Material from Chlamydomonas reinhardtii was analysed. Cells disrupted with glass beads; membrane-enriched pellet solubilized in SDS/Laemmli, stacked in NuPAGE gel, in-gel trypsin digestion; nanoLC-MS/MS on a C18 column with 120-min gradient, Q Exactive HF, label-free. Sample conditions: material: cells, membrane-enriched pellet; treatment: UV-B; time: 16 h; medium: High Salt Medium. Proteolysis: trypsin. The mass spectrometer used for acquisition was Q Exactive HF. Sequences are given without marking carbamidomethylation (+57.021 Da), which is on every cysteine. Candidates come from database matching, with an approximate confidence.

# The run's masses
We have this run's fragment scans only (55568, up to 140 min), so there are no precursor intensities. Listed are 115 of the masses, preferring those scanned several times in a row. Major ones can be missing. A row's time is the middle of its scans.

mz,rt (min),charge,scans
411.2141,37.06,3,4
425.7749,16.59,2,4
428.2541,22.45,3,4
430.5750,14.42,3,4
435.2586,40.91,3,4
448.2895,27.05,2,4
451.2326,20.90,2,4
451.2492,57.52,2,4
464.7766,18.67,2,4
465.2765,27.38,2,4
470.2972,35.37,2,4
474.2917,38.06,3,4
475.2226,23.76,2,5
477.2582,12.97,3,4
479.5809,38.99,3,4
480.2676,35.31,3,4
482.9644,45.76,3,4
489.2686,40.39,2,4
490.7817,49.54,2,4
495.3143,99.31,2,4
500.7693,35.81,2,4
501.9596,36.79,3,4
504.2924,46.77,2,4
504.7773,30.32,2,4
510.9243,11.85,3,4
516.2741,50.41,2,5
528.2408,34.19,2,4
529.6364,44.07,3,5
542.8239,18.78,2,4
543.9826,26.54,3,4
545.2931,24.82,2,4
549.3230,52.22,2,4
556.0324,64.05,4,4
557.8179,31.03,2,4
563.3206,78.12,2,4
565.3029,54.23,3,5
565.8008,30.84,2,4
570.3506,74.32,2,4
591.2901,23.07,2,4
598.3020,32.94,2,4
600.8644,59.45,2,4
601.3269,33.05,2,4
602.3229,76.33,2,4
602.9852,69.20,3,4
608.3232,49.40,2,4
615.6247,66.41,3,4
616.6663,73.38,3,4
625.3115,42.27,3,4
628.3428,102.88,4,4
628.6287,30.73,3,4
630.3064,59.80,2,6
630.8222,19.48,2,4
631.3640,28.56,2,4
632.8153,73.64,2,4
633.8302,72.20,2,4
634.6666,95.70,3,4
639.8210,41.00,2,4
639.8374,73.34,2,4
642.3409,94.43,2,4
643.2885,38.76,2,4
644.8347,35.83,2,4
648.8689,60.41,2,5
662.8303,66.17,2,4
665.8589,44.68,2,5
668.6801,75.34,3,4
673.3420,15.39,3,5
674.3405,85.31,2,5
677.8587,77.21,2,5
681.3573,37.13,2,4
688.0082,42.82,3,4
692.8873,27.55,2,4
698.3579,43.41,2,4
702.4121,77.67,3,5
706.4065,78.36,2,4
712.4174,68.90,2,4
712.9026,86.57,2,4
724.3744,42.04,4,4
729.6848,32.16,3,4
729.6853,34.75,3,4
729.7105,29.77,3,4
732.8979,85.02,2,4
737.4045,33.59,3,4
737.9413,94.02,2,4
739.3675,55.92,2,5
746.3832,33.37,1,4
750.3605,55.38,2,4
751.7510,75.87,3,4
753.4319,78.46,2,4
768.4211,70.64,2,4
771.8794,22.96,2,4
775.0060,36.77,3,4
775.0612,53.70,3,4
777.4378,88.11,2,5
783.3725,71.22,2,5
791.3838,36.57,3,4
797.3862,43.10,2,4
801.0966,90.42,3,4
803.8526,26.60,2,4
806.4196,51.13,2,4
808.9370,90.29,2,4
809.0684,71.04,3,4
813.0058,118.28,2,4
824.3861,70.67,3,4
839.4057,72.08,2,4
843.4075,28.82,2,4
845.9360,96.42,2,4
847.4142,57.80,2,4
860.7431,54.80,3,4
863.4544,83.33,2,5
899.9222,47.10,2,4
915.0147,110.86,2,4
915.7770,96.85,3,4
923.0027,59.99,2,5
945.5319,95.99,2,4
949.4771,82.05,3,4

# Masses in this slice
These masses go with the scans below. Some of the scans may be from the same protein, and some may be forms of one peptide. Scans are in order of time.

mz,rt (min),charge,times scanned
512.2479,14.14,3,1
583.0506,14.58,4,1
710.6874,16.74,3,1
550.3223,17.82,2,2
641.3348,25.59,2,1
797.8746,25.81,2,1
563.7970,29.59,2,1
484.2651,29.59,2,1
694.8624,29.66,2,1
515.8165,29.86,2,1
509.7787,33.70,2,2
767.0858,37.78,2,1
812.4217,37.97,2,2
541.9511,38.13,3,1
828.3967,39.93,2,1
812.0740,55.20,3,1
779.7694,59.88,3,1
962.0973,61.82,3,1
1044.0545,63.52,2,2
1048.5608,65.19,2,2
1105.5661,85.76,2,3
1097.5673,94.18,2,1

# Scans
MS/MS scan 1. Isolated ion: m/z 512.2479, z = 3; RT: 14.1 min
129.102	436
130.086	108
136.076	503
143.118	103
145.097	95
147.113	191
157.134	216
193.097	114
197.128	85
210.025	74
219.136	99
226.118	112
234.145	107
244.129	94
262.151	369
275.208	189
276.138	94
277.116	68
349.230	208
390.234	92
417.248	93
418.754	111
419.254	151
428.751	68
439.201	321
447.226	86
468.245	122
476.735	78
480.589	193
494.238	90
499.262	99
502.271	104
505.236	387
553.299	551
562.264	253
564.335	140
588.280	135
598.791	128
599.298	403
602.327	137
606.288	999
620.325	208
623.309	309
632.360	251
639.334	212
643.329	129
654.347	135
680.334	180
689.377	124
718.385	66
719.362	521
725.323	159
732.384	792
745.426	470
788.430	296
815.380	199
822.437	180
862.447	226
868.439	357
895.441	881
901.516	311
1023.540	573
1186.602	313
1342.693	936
Annotated peaks: 147.11 = y1, 275.21 = y2, 390.23 = y3, 553.30 = y4, 868.44 = y7, 276.14 = b2, 439.20 = b3, 129.10 = y1-H2O, 130.09 = y1-NH3, 136.08 = Imm-Y
Call: M[Oxidation]KYPMDSIYDKK
Confidence in the match: very high
Runners-up: none found
From: Small ribosomal subunit protein uS2c (rps2, A0A218N8X3)

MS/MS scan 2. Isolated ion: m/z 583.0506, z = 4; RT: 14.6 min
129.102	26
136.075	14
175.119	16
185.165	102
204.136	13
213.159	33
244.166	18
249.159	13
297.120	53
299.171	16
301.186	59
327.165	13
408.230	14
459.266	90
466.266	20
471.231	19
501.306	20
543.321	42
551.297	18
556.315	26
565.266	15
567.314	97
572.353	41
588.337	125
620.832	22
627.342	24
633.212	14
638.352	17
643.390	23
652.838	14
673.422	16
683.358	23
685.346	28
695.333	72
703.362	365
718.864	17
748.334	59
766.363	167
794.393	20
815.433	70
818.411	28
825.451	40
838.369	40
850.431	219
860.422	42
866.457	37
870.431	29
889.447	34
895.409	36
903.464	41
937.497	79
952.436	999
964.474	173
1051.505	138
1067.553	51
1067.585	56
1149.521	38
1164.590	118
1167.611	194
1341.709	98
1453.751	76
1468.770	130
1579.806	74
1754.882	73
Annotated peaks: 673.42 = y6, 1067.59 = y9, 627.34 = y11++, 1468.77 = y13, 1754.88 = y16, 129.10 = y1-H2O, 543.32 = y5-NH3, 1579.81 = y14-NH3, 327.17 = b4-H2O
Call: SGTVVMGTQSQSVHEQLVDKAK
Confidence in the match: low
Runners-up: none found
From: Eukaryotic translation initiation factor 3 subunit E (CHLRE_12g498100v5, A8JGK5), if the peptide is right
Looks chimeric with: EANFDSTVGPK, 2+, precursor 582.78. Ions: 244.17 = y2, 301.19 = y3, 588.34 = y6, 703.36 = y7, 850.43 = y8, 964.47 = y9

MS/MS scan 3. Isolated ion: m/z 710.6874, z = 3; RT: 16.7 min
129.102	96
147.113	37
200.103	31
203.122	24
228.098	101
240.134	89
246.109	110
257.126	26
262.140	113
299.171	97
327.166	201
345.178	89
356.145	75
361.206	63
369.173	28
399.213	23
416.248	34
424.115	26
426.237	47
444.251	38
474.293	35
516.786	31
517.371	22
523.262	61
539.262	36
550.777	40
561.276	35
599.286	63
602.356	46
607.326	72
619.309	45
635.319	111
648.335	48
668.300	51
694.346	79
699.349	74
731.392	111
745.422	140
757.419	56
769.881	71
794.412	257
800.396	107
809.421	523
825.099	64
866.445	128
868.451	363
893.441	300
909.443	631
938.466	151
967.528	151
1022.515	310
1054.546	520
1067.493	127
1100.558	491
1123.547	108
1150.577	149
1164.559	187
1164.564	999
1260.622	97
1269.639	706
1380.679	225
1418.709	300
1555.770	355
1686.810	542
Annotated peaks: 147.11 = y1, 262.14 = y2, 361.21 = y3, 474.29 = y4, 602.36 = y5, 731.39 = y6, 868.45 = y7, 967.53 = y8, 1054.55 = y9, 1269.64 = y11, 635.32 = y11++, 699.35 = y12++, 1555.77 = y14, 1686.81 = y15, 893.44 = y16++, 246.11 = b3, 345.18 = b4, 444.25 = b5, 129.10 = y1-H2O, 1380.68 = y12-NH3, 769.88 = y14-NH3++, 228.10 = b3-H2O, 327.17 = b4-H2O, 426.24 = b5-H2O, 416.25 = a5
Call: SGTVVMGTQSQSVHEQLVDK
Confidence in the match: very high
Runners-up: none found
From: Eukaryotic translation initiation factor 3 subunit E (CHLRE_12g498100v5, A8JGK5)
Looks chimeric with: EKPEEPLSFM[Oxidation]AK, 2+, precursor 711.35. Ions: 599.29 = y5, 809.42 = y7, 938.47 = y8, 1164.56 = y10

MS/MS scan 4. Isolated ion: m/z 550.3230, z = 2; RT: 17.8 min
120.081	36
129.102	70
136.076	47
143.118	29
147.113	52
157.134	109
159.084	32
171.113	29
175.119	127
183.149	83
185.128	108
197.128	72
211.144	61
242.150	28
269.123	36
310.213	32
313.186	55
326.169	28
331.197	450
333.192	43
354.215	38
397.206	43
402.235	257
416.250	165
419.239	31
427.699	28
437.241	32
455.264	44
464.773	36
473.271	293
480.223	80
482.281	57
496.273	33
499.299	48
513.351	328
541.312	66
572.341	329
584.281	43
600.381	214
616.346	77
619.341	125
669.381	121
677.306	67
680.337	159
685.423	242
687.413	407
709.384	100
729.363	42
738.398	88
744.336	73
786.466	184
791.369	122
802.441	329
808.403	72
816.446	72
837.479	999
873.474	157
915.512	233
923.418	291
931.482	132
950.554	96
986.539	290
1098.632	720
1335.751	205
Annotated peaks: 147.11 = y1, 331.20 = y3, 402.24 = y4, 473.27 = y5, 572.34 = y6, 685.42 = y7, 786.47 = y8, 915.51 = y9, 185.13 = b2, 129.10 = y1-H2O, 313.19 = y3-H2O, 455.26 = y5-H2O, 397.21 = b4-H2O, 157.13 = a2, 541.31 = parent-H2O++, 242.15 = internal VAA
Call: LAETLVAAPSK
Confidence in the match: very high
Runners-up: none found
From: Uncharacterized protein (CHLRE_12g494750v5, A8JDN4)

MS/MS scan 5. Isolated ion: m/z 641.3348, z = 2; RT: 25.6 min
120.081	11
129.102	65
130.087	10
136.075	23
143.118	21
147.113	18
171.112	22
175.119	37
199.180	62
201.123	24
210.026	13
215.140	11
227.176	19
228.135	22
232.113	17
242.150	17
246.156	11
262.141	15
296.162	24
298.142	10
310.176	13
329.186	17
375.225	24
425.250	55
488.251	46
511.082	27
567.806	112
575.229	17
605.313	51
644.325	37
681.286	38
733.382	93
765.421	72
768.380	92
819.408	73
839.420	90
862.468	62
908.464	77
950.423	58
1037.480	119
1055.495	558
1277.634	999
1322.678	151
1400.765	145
Annotated peaks: 147.11 = y1, 262.14 = y2, 375.23 = y3, 605.31 = y5, 768.38 = y6, 839.42 = y7, 1055.50 = y9, 227.18 = b2, 129.10 = y1-H2O, 130.09 = y1-NH3, 1037.48 = y9-H2O, 199.18 = a2, 136.08 = Imm-Y
Call: LISEAYTEIDK
Confidence in the match: very high
Runners-up: none found
From: Uncharacterized protein (CHLRE_12g494750v5, A8JDN4)

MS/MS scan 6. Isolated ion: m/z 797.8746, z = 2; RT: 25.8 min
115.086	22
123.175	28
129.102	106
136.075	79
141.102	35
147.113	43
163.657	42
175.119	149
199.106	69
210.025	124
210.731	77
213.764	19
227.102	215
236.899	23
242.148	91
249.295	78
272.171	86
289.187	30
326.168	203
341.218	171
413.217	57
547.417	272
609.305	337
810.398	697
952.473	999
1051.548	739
Annotated peaks: 147.11 = y1, 810.40 = y7, 952.47 = y9, 1051.55 = y10, 129.10 = y1-H2O, 199.11 = internal PE-CO, 227.10 = internal PE, 242.15 = internal VAA
Call: MADPEVAASATEFQK
Confidence in the match: high
Runners-up: none found
From: Prokaryotic-type class I peptide chain release factors domain-containing protein (CHLRE_16g673617v5, A0A2K3CVR4)

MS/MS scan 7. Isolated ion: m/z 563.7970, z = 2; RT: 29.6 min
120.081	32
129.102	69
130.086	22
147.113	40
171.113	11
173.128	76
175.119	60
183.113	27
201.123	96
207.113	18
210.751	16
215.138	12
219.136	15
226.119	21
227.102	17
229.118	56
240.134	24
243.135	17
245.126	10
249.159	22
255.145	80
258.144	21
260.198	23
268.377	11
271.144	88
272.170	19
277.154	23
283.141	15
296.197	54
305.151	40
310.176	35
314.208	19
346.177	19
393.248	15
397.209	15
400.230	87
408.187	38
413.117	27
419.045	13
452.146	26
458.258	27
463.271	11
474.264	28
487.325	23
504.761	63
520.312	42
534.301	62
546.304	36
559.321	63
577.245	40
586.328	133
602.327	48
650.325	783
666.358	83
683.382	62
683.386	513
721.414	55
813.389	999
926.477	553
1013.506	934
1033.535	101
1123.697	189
Annotated peaks: 175.12 = y1, 272.17 = y2, 400.23 = y4, 650.33 = y6, 813.39 = y7, 926.48 = y8, 1013.51 = y9, 201.12 = b2, 314.21 = b3, 255.15 = y2-NH3, 183.11 = b2-H2O, 296.20 = b3-H2O, 173.13 = a2, 226.12 = internal GAP, 249.16 = internal LY-CO, 277.15 = internal LY
Call: ISLYSYGAPR
Confidence in the match: very high
Runners-up: none found
From: Fungal lipase-type domain-containing protein (CHLRE_01g002400v5, A0A2K3E4U8)

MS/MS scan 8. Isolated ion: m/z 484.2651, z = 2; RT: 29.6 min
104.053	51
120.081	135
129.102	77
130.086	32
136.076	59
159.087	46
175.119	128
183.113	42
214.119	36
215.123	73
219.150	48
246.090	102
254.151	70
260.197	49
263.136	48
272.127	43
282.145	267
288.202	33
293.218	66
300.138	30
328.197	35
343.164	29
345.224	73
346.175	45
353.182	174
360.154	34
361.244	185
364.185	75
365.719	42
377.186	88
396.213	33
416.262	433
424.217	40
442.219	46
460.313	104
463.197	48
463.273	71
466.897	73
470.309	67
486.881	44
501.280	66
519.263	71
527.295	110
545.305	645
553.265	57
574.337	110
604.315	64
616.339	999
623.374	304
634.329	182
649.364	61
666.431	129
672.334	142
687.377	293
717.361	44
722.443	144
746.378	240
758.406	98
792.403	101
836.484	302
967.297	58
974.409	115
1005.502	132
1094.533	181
Annotated peaks: 260.20 = y2, 361.24 = y3, 460.31 = y4, 623.37 = y5, 722.44 = y6, 836.48 = y7, 246.09 = b2, 129.10 = y1-H2O, 130.09 = y1-NH3, 104.05 = Imm-M, 136.08 = Imm-Y
Call: MNVYVTLK
Confidence in the match: high
Runners-up: none found
From: Small ribosomal subunit protein uS2c (rps2, A0A218N8X3)

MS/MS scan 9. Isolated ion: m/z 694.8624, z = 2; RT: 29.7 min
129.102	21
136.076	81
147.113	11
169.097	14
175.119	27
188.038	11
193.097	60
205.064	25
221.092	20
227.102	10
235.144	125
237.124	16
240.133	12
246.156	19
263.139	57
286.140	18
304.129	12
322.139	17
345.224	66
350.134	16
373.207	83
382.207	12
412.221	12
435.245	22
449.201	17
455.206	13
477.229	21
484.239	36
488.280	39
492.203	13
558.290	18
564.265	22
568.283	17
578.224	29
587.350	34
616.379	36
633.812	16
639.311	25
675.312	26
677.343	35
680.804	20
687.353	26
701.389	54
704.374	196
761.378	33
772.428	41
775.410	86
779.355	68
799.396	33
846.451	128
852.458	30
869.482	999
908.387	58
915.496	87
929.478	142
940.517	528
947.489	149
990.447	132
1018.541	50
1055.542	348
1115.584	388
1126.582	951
Annotated peaks: 175.12 = y1, 246.16 = y2, 488.28 = y4, 587.35 = y5, 701.39 = y6, 772.43 = y7, 869.48 = y8, 435.25 = y8++, 940.52 = y9, 1055.54 = y10, 1126.58 = y11, 263.14 = b2, 449.20 = b4, 852.46 = y8-NH3, 235.14 = a2, 169.10 = internal AP, 240.13 = internal APA, 286.14 = internal VAD, 382.21 = internal PANV, 136.08 = Imm-Y
Call: YVADAPANVLEAR
Confidence in the match: very high
Runners-up: none found
From: Uncharacterized protein (CHLRE_09g410250v5, A8J4M8)

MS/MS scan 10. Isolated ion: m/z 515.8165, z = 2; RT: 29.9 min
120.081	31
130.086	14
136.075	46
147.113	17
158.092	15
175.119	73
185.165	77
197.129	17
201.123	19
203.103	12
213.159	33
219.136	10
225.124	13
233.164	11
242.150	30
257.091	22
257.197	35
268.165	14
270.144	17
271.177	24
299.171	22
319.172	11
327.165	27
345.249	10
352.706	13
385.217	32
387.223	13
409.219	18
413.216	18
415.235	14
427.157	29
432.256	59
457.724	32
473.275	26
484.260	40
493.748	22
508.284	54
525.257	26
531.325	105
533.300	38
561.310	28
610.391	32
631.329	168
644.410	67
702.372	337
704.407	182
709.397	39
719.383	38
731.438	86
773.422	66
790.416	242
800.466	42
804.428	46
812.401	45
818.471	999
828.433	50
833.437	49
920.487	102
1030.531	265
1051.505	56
Annotated peaks: 175.12 = y1, 319.17 = y3, 432.26 = y4, 531.33 = y5, 644.41 = y6, 731.44 = y7, 818.47 = y8, 213.16 = b2, 387.22 = b4, 158.09 = y1-NH3, 800.47 = y8-H2O, 185.17 = a2
Call: LVSSLVLSGR
Confidence in the match: very high
Runners-up: none found
From: Uncharacterized protein (CHLRE_10g443850v5, A0A2K3DAN9)

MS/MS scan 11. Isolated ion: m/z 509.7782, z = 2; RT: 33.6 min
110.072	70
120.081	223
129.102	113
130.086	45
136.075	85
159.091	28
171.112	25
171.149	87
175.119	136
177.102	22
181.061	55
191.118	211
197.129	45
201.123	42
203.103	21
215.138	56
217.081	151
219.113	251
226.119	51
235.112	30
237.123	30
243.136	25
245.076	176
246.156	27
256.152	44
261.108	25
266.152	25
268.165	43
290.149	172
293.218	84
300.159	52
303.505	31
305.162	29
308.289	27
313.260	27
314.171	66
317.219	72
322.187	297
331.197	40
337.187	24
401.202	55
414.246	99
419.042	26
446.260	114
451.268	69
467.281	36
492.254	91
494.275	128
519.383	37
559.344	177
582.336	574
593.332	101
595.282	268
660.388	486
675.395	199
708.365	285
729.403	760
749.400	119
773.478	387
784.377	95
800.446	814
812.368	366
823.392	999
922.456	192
Annotated peaks: 175.12 = y1, 246.16 = y2, 414.25 = y4, 256.15 = y5++, 582.34 = y6, 729.40 = y7, 800.45 = y8, 219.11 = b2, 290.15 = b3, 494.28 = y5-NH3, 191.12 = a2, 266.15 = internal APP, 337.19 = internal APPA, 120.08 = Imm-F
Call: AFAFAPPAAR
Confidence in the match: very high
Runners-up: none found
From: Small-subunit processome Utp12 domain-containing protein (CHLRE_10g438700v5, A0A2K3DAC8)

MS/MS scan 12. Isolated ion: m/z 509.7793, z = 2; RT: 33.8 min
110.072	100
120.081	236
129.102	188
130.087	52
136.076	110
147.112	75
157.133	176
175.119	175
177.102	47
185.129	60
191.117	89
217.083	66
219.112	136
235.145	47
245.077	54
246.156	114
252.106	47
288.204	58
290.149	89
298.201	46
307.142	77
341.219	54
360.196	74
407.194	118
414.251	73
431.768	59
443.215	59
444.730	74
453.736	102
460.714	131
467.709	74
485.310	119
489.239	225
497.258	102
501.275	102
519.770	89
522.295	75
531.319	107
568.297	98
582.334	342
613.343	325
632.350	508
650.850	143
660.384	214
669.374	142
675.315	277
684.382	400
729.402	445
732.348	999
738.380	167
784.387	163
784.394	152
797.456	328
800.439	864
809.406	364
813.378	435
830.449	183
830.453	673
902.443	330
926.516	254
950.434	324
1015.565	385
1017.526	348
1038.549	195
Same precursor as scan 11 and at about the same time. Recurring here: scan 11's b2, b3, y1, y2, y6, y7 and y8.
Annotated peaks: 175.12 = y1, 246.16 = y2, 582.33 = y6, 729.40 = y7, 800.44 = y8, 219.11 = b2, 290.15 = b3, 191.12 = a2, 120.08 = Imm-F
Call: AFAFAPPAAR
Confidence in the match: very high
Runners-up: none found
From: Small-subunit processome Utp12 domain-containing protein (CHLRE_10g438700v5, A0A2K3DAC8)

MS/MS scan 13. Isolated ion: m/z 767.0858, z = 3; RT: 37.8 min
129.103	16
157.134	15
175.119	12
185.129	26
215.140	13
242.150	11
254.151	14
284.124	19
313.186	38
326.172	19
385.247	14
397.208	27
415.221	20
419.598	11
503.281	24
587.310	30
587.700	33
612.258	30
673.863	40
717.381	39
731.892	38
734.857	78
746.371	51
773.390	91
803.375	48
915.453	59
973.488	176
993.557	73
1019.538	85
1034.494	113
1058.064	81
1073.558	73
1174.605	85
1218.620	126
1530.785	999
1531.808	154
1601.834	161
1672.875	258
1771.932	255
Relative to scan 4, the neutral mass is about 1199.60 Da heavier. The peaks in common include that scan's b2. Shifted by that mass: scan 4's y3 to 1530.79 (y13 here), y4 to 1601.83 (y14 here), y5 to 1672.88 (y15 here), y6 to 1771.93 (y16 here).
Annotated peaks: 503.28 = y4, 1218.62 = y10, 673.86 = y11++, 717.38 = y12++, 1530.79 = y13, 1601.83 = y14, 1672.88 = y15, 1771.93 = y16, 993.56 = y18++, 1058.06 = y19++, 185.13 = b2, 415.22 = b4, 129.10 = y1-H2O, 397.21 = b4-H2O, 157.13 = a2, 215.14 = internal TL, 242.15 = internal VAA, 313.19 = internal PSK, 385.25 = internal TLVA
Call: LAETLVAAPSKTEEEVKNLEK
Confidence in the match: very high
Runners-up: none found
From: Uncharacterized protein (CHLRE_12g494750v5, A8JDN4)

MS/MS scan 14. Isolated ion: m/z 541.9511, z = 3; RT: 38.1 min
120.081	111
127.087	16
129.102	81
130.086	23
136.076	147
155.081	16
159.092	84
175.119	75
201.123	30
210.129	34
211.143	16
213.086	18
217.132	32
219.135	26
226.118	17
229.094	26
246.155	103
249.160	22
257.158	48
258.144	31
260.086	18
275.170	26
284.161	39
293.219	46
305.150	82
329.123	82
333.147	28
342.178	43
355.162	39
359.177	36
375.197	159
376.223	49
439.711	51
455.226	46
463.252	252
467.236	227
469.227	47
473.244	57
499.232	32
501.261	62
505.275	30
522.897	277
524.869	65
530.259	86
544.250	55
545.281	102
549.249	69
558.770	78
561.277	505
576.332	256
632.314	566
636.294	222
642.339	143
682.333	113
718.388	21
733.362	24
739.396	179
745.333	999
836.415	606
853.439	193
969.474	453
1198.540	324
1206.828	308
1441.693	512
Annotated peaks: 275.17 = y2, 376.22 = y3, 463.25 = y4, 576.33 = y5, 739.40 = y6, 853.44 = y7, 718.39 = y12++, 530.26 = b5, 129.10 = y1-H2O, 130.09 = y1-NH3, 258.14 = y2-NH3, 836.42 = y7-NH3, 284.16 = b3-H2O, 342.18 = internal INN, 136.08 = Imm-Y
Call: TSINNLQNYISTQK
Confidence in the match: very high
Runners-up: none found
From: Small ribosomal subunit protein uS2c (rps2, A0A218N8X3)

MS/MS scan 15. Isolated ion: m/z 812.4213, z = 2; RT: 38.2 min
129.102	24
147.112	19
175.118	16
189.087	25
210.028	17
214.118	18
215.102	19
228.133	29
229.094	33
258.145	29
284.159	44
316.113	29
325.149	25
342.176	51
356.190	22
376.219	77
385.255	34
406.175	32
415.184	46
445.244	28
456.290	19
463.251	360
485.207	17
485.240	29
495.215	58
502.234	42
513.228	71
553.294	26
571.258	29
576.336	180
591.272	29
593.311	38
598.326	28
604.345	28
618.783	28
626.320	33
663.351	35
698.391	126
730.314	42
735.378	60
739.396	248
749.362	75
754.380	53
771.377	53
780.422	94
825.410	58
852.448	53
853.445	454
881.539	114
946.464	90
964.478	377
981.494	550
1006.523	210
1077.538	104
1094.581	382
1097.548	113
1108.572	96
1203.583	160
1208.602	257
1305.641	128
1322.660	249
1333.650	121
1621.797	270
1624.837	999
Same neutral mass as scan 14, at another charge and at about the same time. Shared peaks include that scan's y3, y4, y5, y6 and y7.
Annotated peaks: 147.11 = y1, 376.22 = y3, 463.25 = y4, 576.34 = y5, 739.40 = y6, 853.45 = y7, 981.49 = y8, 1094.58 = y9, 1322.66 = y11, 189.09 = b2, 129.10 = y1-H2O, 258.15 = y2-NH3, 445.24 = y4-H2O, 964.48 = y8-NH3, 1305.64 = y11-NH3, 284.16 = b3-H2O, 513.23 = b5-NH3, 626.32 = b6-NH3, 754.38 = b7-NH3, 228.13 = internal IN, 229.09 = internal NN, 342.18 = internal INN, 356.19 = internal NLQ
Call: TSINNLQNYISTQK
Confidence in the match: very high
Runners-up: none found
From: Small ribosomal subunit protein uS2c (rps2, A0A218N8X3)

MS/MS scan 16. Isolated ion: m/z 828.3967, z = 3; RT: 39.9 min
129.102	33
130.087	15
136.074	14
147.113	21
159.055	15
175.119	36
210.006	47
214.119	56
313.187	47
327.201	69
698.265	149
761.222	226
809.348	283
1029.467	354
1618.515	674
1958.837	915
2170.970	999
Annotated peaks: 175.12 = y1, 1958.84 = y16, 1029.47 = y17++, 2170.97 = y18, 214.12 = b3, 313.19 = b4, 129.10 = a2, 327.20 = internal GGVL, 136.07 = Imm-Y
Call: VGGVLVYSTCSVEEEEDAERVR
Confidence in the match: low
Runners-up: none found
From: SAM-dependent MTase RsmB/NOP-type domain-containing protein (CHLRE_50g761447v5, A0A2K3CMR1), if the peptide is right

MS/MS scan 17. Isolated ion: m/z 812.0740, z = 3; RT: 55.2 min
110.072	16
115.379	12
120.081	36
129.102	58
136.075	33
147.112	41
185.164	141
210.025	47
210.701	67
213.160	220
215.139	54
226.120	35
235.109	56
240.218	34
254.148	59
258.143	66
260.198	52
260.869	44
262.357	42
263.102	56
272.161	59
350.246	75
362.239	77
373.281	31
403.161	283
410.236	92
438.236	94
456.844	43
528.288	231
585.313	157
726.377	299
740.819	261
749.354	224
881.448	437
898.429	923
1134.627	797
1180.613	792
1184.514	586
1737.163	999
Annotated peaks: 147.11 = y1, 438.24 = y3, 585.31 = y4, 898.43 = y7, 1184.51 = y10, 213.16 = b2, 129.10 = y1-H2O, 258.14 = y2-NH3, 185.16 = a2, 254.15 = internal ITG-H2O, 272.16 = internal ITG, 110.07 = Imm-H, 120.08 = Imm-F, 136.08 = Imm-Y
Call: IVITGIGICSVHGNDPDTFYQK
Confidence in the match: high
Runners-up: none found
From: 3-oxoacyl-[acyl-carrier-protein] synthase (CHLRE_11g467723v5, A0A2K3D7U3)

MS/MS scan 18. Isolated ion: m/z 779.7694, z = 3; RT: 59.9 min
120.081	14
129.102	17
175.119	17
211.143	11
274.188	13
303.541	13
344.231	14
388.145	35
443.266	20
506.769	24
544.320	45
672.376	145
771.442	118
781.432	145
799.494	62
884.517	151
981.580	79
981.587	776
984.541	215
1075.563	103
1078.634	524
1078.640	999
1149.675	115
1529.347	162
Annotated peaks: 175.12 = y1, 544.32 = y4, 672.38 = y5, 771.44 = y6, 884.52 = y7, 981.59 = y8, 1078.63 = y9, 1149.68 = y10, 211.14 = internal PL, 120.08 = Imm-F
Call: LKEVIDNQTFAPPLVQLQQR
Confidence in the match: high
Runners-up: none found
From: Eukaryotic translation initiation factor 3 subunit E (CHLRE_12g498100v5, A8JGK5)

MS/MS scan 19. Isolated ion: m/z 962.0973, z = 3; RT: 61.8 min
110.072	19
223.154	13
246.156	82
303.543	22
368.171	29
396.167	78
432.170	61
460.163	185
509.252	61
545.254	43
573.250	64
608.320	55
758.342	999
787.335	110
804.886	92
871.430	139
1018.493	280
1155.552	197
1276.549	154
Annotated peaks: 246.16 = y2, 758.34 = y7, 871.43 = y8, 1018.49 = y9, 1155.55 = y10, 804.89 = y15++, 460.16 = b3, 573.25 = b4, 787.34 = b6, 396.17 = b3-CH4SO, 509.25 = b4-CH4SO, 608.32 = b5-CH4SO, 432.17 = a3, 545.25 = a4, 110.07 = Imm-H
Call: [Formyl]-M[Oxidation]FHIVDTNCNPGLADHFIPANDDAR
Confidence in the match: low
Runners-up: none found
From: Small ribosomal subunit protein uS2c (rps2, A0A218N8X3), if the peptide is right

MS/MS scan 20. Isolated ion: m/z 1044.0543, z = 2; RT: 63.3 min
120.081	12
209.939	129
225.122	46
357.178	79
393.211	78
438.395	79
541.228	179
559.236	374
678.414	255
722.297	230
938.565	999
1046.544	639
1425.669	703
Annotated peaks: 938.57 = y8, 357.18 = b3, 559.24 = b5, 722.30 = b6, 225.12 = b2-H2O, 541.23 = b5-H2O, 678.41 = internal PPKEIL
Call: [Formyl]-TLNSDYILSNPPKEILNK
Confidence in the match: low
Runners-up: none found
From: Small ribosomal subunit protein uS2c (rps2, A0A218N8X3), if the peptide is right

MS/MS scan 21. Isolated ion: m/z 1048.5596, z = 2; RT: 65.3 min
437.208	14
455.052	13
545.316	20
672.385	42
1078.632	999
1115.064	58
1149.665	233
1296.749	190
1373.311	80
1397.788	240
Compared with scan 18, this peptide measures about 241.18 Da lighter. The peaks in common include scan 18's y5, y9 and y10.
Annotated peaks: 672.39 = y5, 1078.63 = y9, 1149.67 = y10, 1296.75 = y11, 1397.79 = y12
Call: EVIDNQTFAPPLVQLQQR
Confidence in the match: high
Runners-up: none found
From: Eukaryotic translation initiation factor 3 subunit E (CHLRE_12g498100v5, A8JGK5)

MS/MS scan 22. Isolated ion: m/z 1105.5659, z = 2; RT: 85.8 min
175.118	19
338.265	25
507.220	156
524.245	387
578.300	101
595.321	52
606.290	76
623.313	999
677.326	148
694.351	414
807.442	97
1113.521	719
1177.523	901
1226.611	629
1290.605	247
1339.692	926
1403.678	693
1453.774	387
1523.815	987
Annotated peaks: 175.12 = y1, 1177.52 = y10, 1290.61 = y11, 1403.68 = y12, 524.25 = b5, 623.31 = b6, 694.35 = b7, 807.44 = b8, 1113.52 = y10-CH4SO, 1226.61 = y11-CH4SO, 1339.69 = y12-CH4SO, 1523.82 = y14-CH4SO, 507.22 = b5-NH3, 606.29 = b6-NH3, 677.33 = b7-NH3, 595.32 = a6
Call: [Gln->pyro-Glu]-QIANNVAIIIGQQEEM[Oxidation]NAVR
Confidence in the match: high
Runners-up: none found
From: Small ribosomal subunit protein uS2c (rps2, A0A218N8X3)

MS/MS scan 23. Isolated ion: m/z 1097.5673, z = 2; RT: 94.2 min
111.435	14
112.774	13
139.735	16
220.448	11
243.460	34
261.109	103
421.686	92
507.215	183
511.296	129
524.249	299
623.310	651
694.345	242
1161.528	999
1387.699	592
Relative to scan 22, the neutral mass is about 16.00 Da lighter. Shared peaks include that scan's b5, b6 and b7. Shifted by that mass: that scan's y10 to 1161.53, y12 to 1387.70.
Annotated peaks: 1161.53 = y10, 1387.70 = y12, 524.25 = b5, 623.31 = b6, 694.35 = b7, 507.22 = b5-NH3
Call: [Gln->pyro-Glu]-QIANNVAIIIGQQEEMNAVR
Confidence in the match: high
Runners-up: none found
From: Small ribosomal subunit protein uS2c (rps2, A0A218N8X3)

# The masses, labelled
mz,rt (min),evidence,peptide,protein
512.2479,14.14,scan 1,M[Oxidation]KYPMDSIYDKK,rps2
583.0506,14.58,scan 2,SGTVVMGTQSQSVHEQLVDKAK (uncertain),"Eukaryotic translation initiation factor 3 subunit E (A8JGK5), if the peptide is right"
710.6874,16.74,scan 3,SGTVVMGTQSQSVHEQLVDK,Eukaryotic translation initiation factor 3 subunit E (A8JGK5)
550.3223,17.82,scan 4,LAETLVAAPSK,Uncharacterized protein (A8JDN4)
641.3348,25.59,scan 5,LISEAYTEIDK,Uncharacterized protein (A8JDN4)
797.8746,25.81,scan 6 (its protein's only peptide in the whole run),MADPEVAASATEFQK,Prokaryotic-type class I peptide chain release factors domain-containing protein (A0A2K3CVR4) (rests on one peptide)
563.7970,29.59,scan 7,ISLYSYGAPR,Fungal lipase-type domain-containing protein (A0A2K3E4U8)
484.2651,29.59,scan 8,MNVYVTLK,rps2
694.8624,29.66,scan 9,YVADAPANVLEAR,Uncharacterized protein (A8J4M8)
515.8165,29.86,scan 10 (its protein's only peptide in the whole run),LVSSLVLSGR,Uncharacterized protein (A0A2K3DAN9) (rests on one peptide)
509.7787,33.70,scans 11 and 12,AFAFAPPAAR,Small-subunit processome Utp12 domain-containing protein (A0A2K3DAC8)
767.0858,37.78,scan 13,LAETLVAAPSKTEEEVKNLEK,Uncharacterized protein (A8JDN4)
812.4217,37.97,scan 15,TSINNLQNYISTQK,rps2
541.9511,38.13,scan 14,TSINNLQNYISTQK,rps2
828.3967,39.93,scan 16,VGGVLVYSTCSVEEEEDAERVR (uncertain),"SAM-dependent MTase RsmB/NOP-type domain-containing protein (A0A2K3CMR1), if the peptide is right"
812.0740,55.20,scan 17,IVITGIGICSVHGNDPDTFYQK,3-oxoacyl-[acyl-carrier-protein] synthase (A0A2K3D7U3)
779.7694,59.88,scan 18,LKEVIDNQTFAPPLVQLQQR,Eukaryotic translation initiation factor 3 subunit E (A8JGK5)
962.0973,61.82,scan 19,[Formyl]-M[Oxidation]FHIVDTNCNPGLADHFIPANDDAR (only a guess),"rps2, if the peptide is right"
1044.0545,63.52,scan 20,[Formyl]-TLNSDYILSNPPKEILNK (only a guess),"rps2, if the peptide is right"
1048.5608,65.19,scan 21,EVIDNQTFAPPLVQLQQR,Eukaryotic translation initiation factor 3 subunit E (A8JGK5)
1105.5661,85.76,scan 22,[Gln->pyro-Glu]-QIANNVAIIIGQQEEM[Oxidation]NAVR,rps2
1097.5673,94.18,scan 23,[Gln->pyro-Glu]-QIANNVAIIIGQQEEMNAVR,rps2

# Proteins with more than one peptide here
- Scans 1, 8, 14, 15, 22 and 23: 4 peptides of Small ribosomal subunit protein uS2c (rps2, A0A218N8X3). These scans cover residues 673-686, 703-710, 780-791 and 827-846 of its 910 residues. Scans 19 and 20 may belong here too.
- Scans 3, 18 and 21: 3 peptides of Eukaryotic translation initiation factor 3 subunit E (CHLRE_12g498100v5, A8JGK5). These scans cover residues 195-214 and 388-407 of its 428 residues. Scan 2 may belong here too.
- Scans 4, 5 and 13: 3 peptides of Uncharacterized protein (CHLRE_12g494750v5, A8JDN4). These scans cover residues 84-115 of its 166 residues.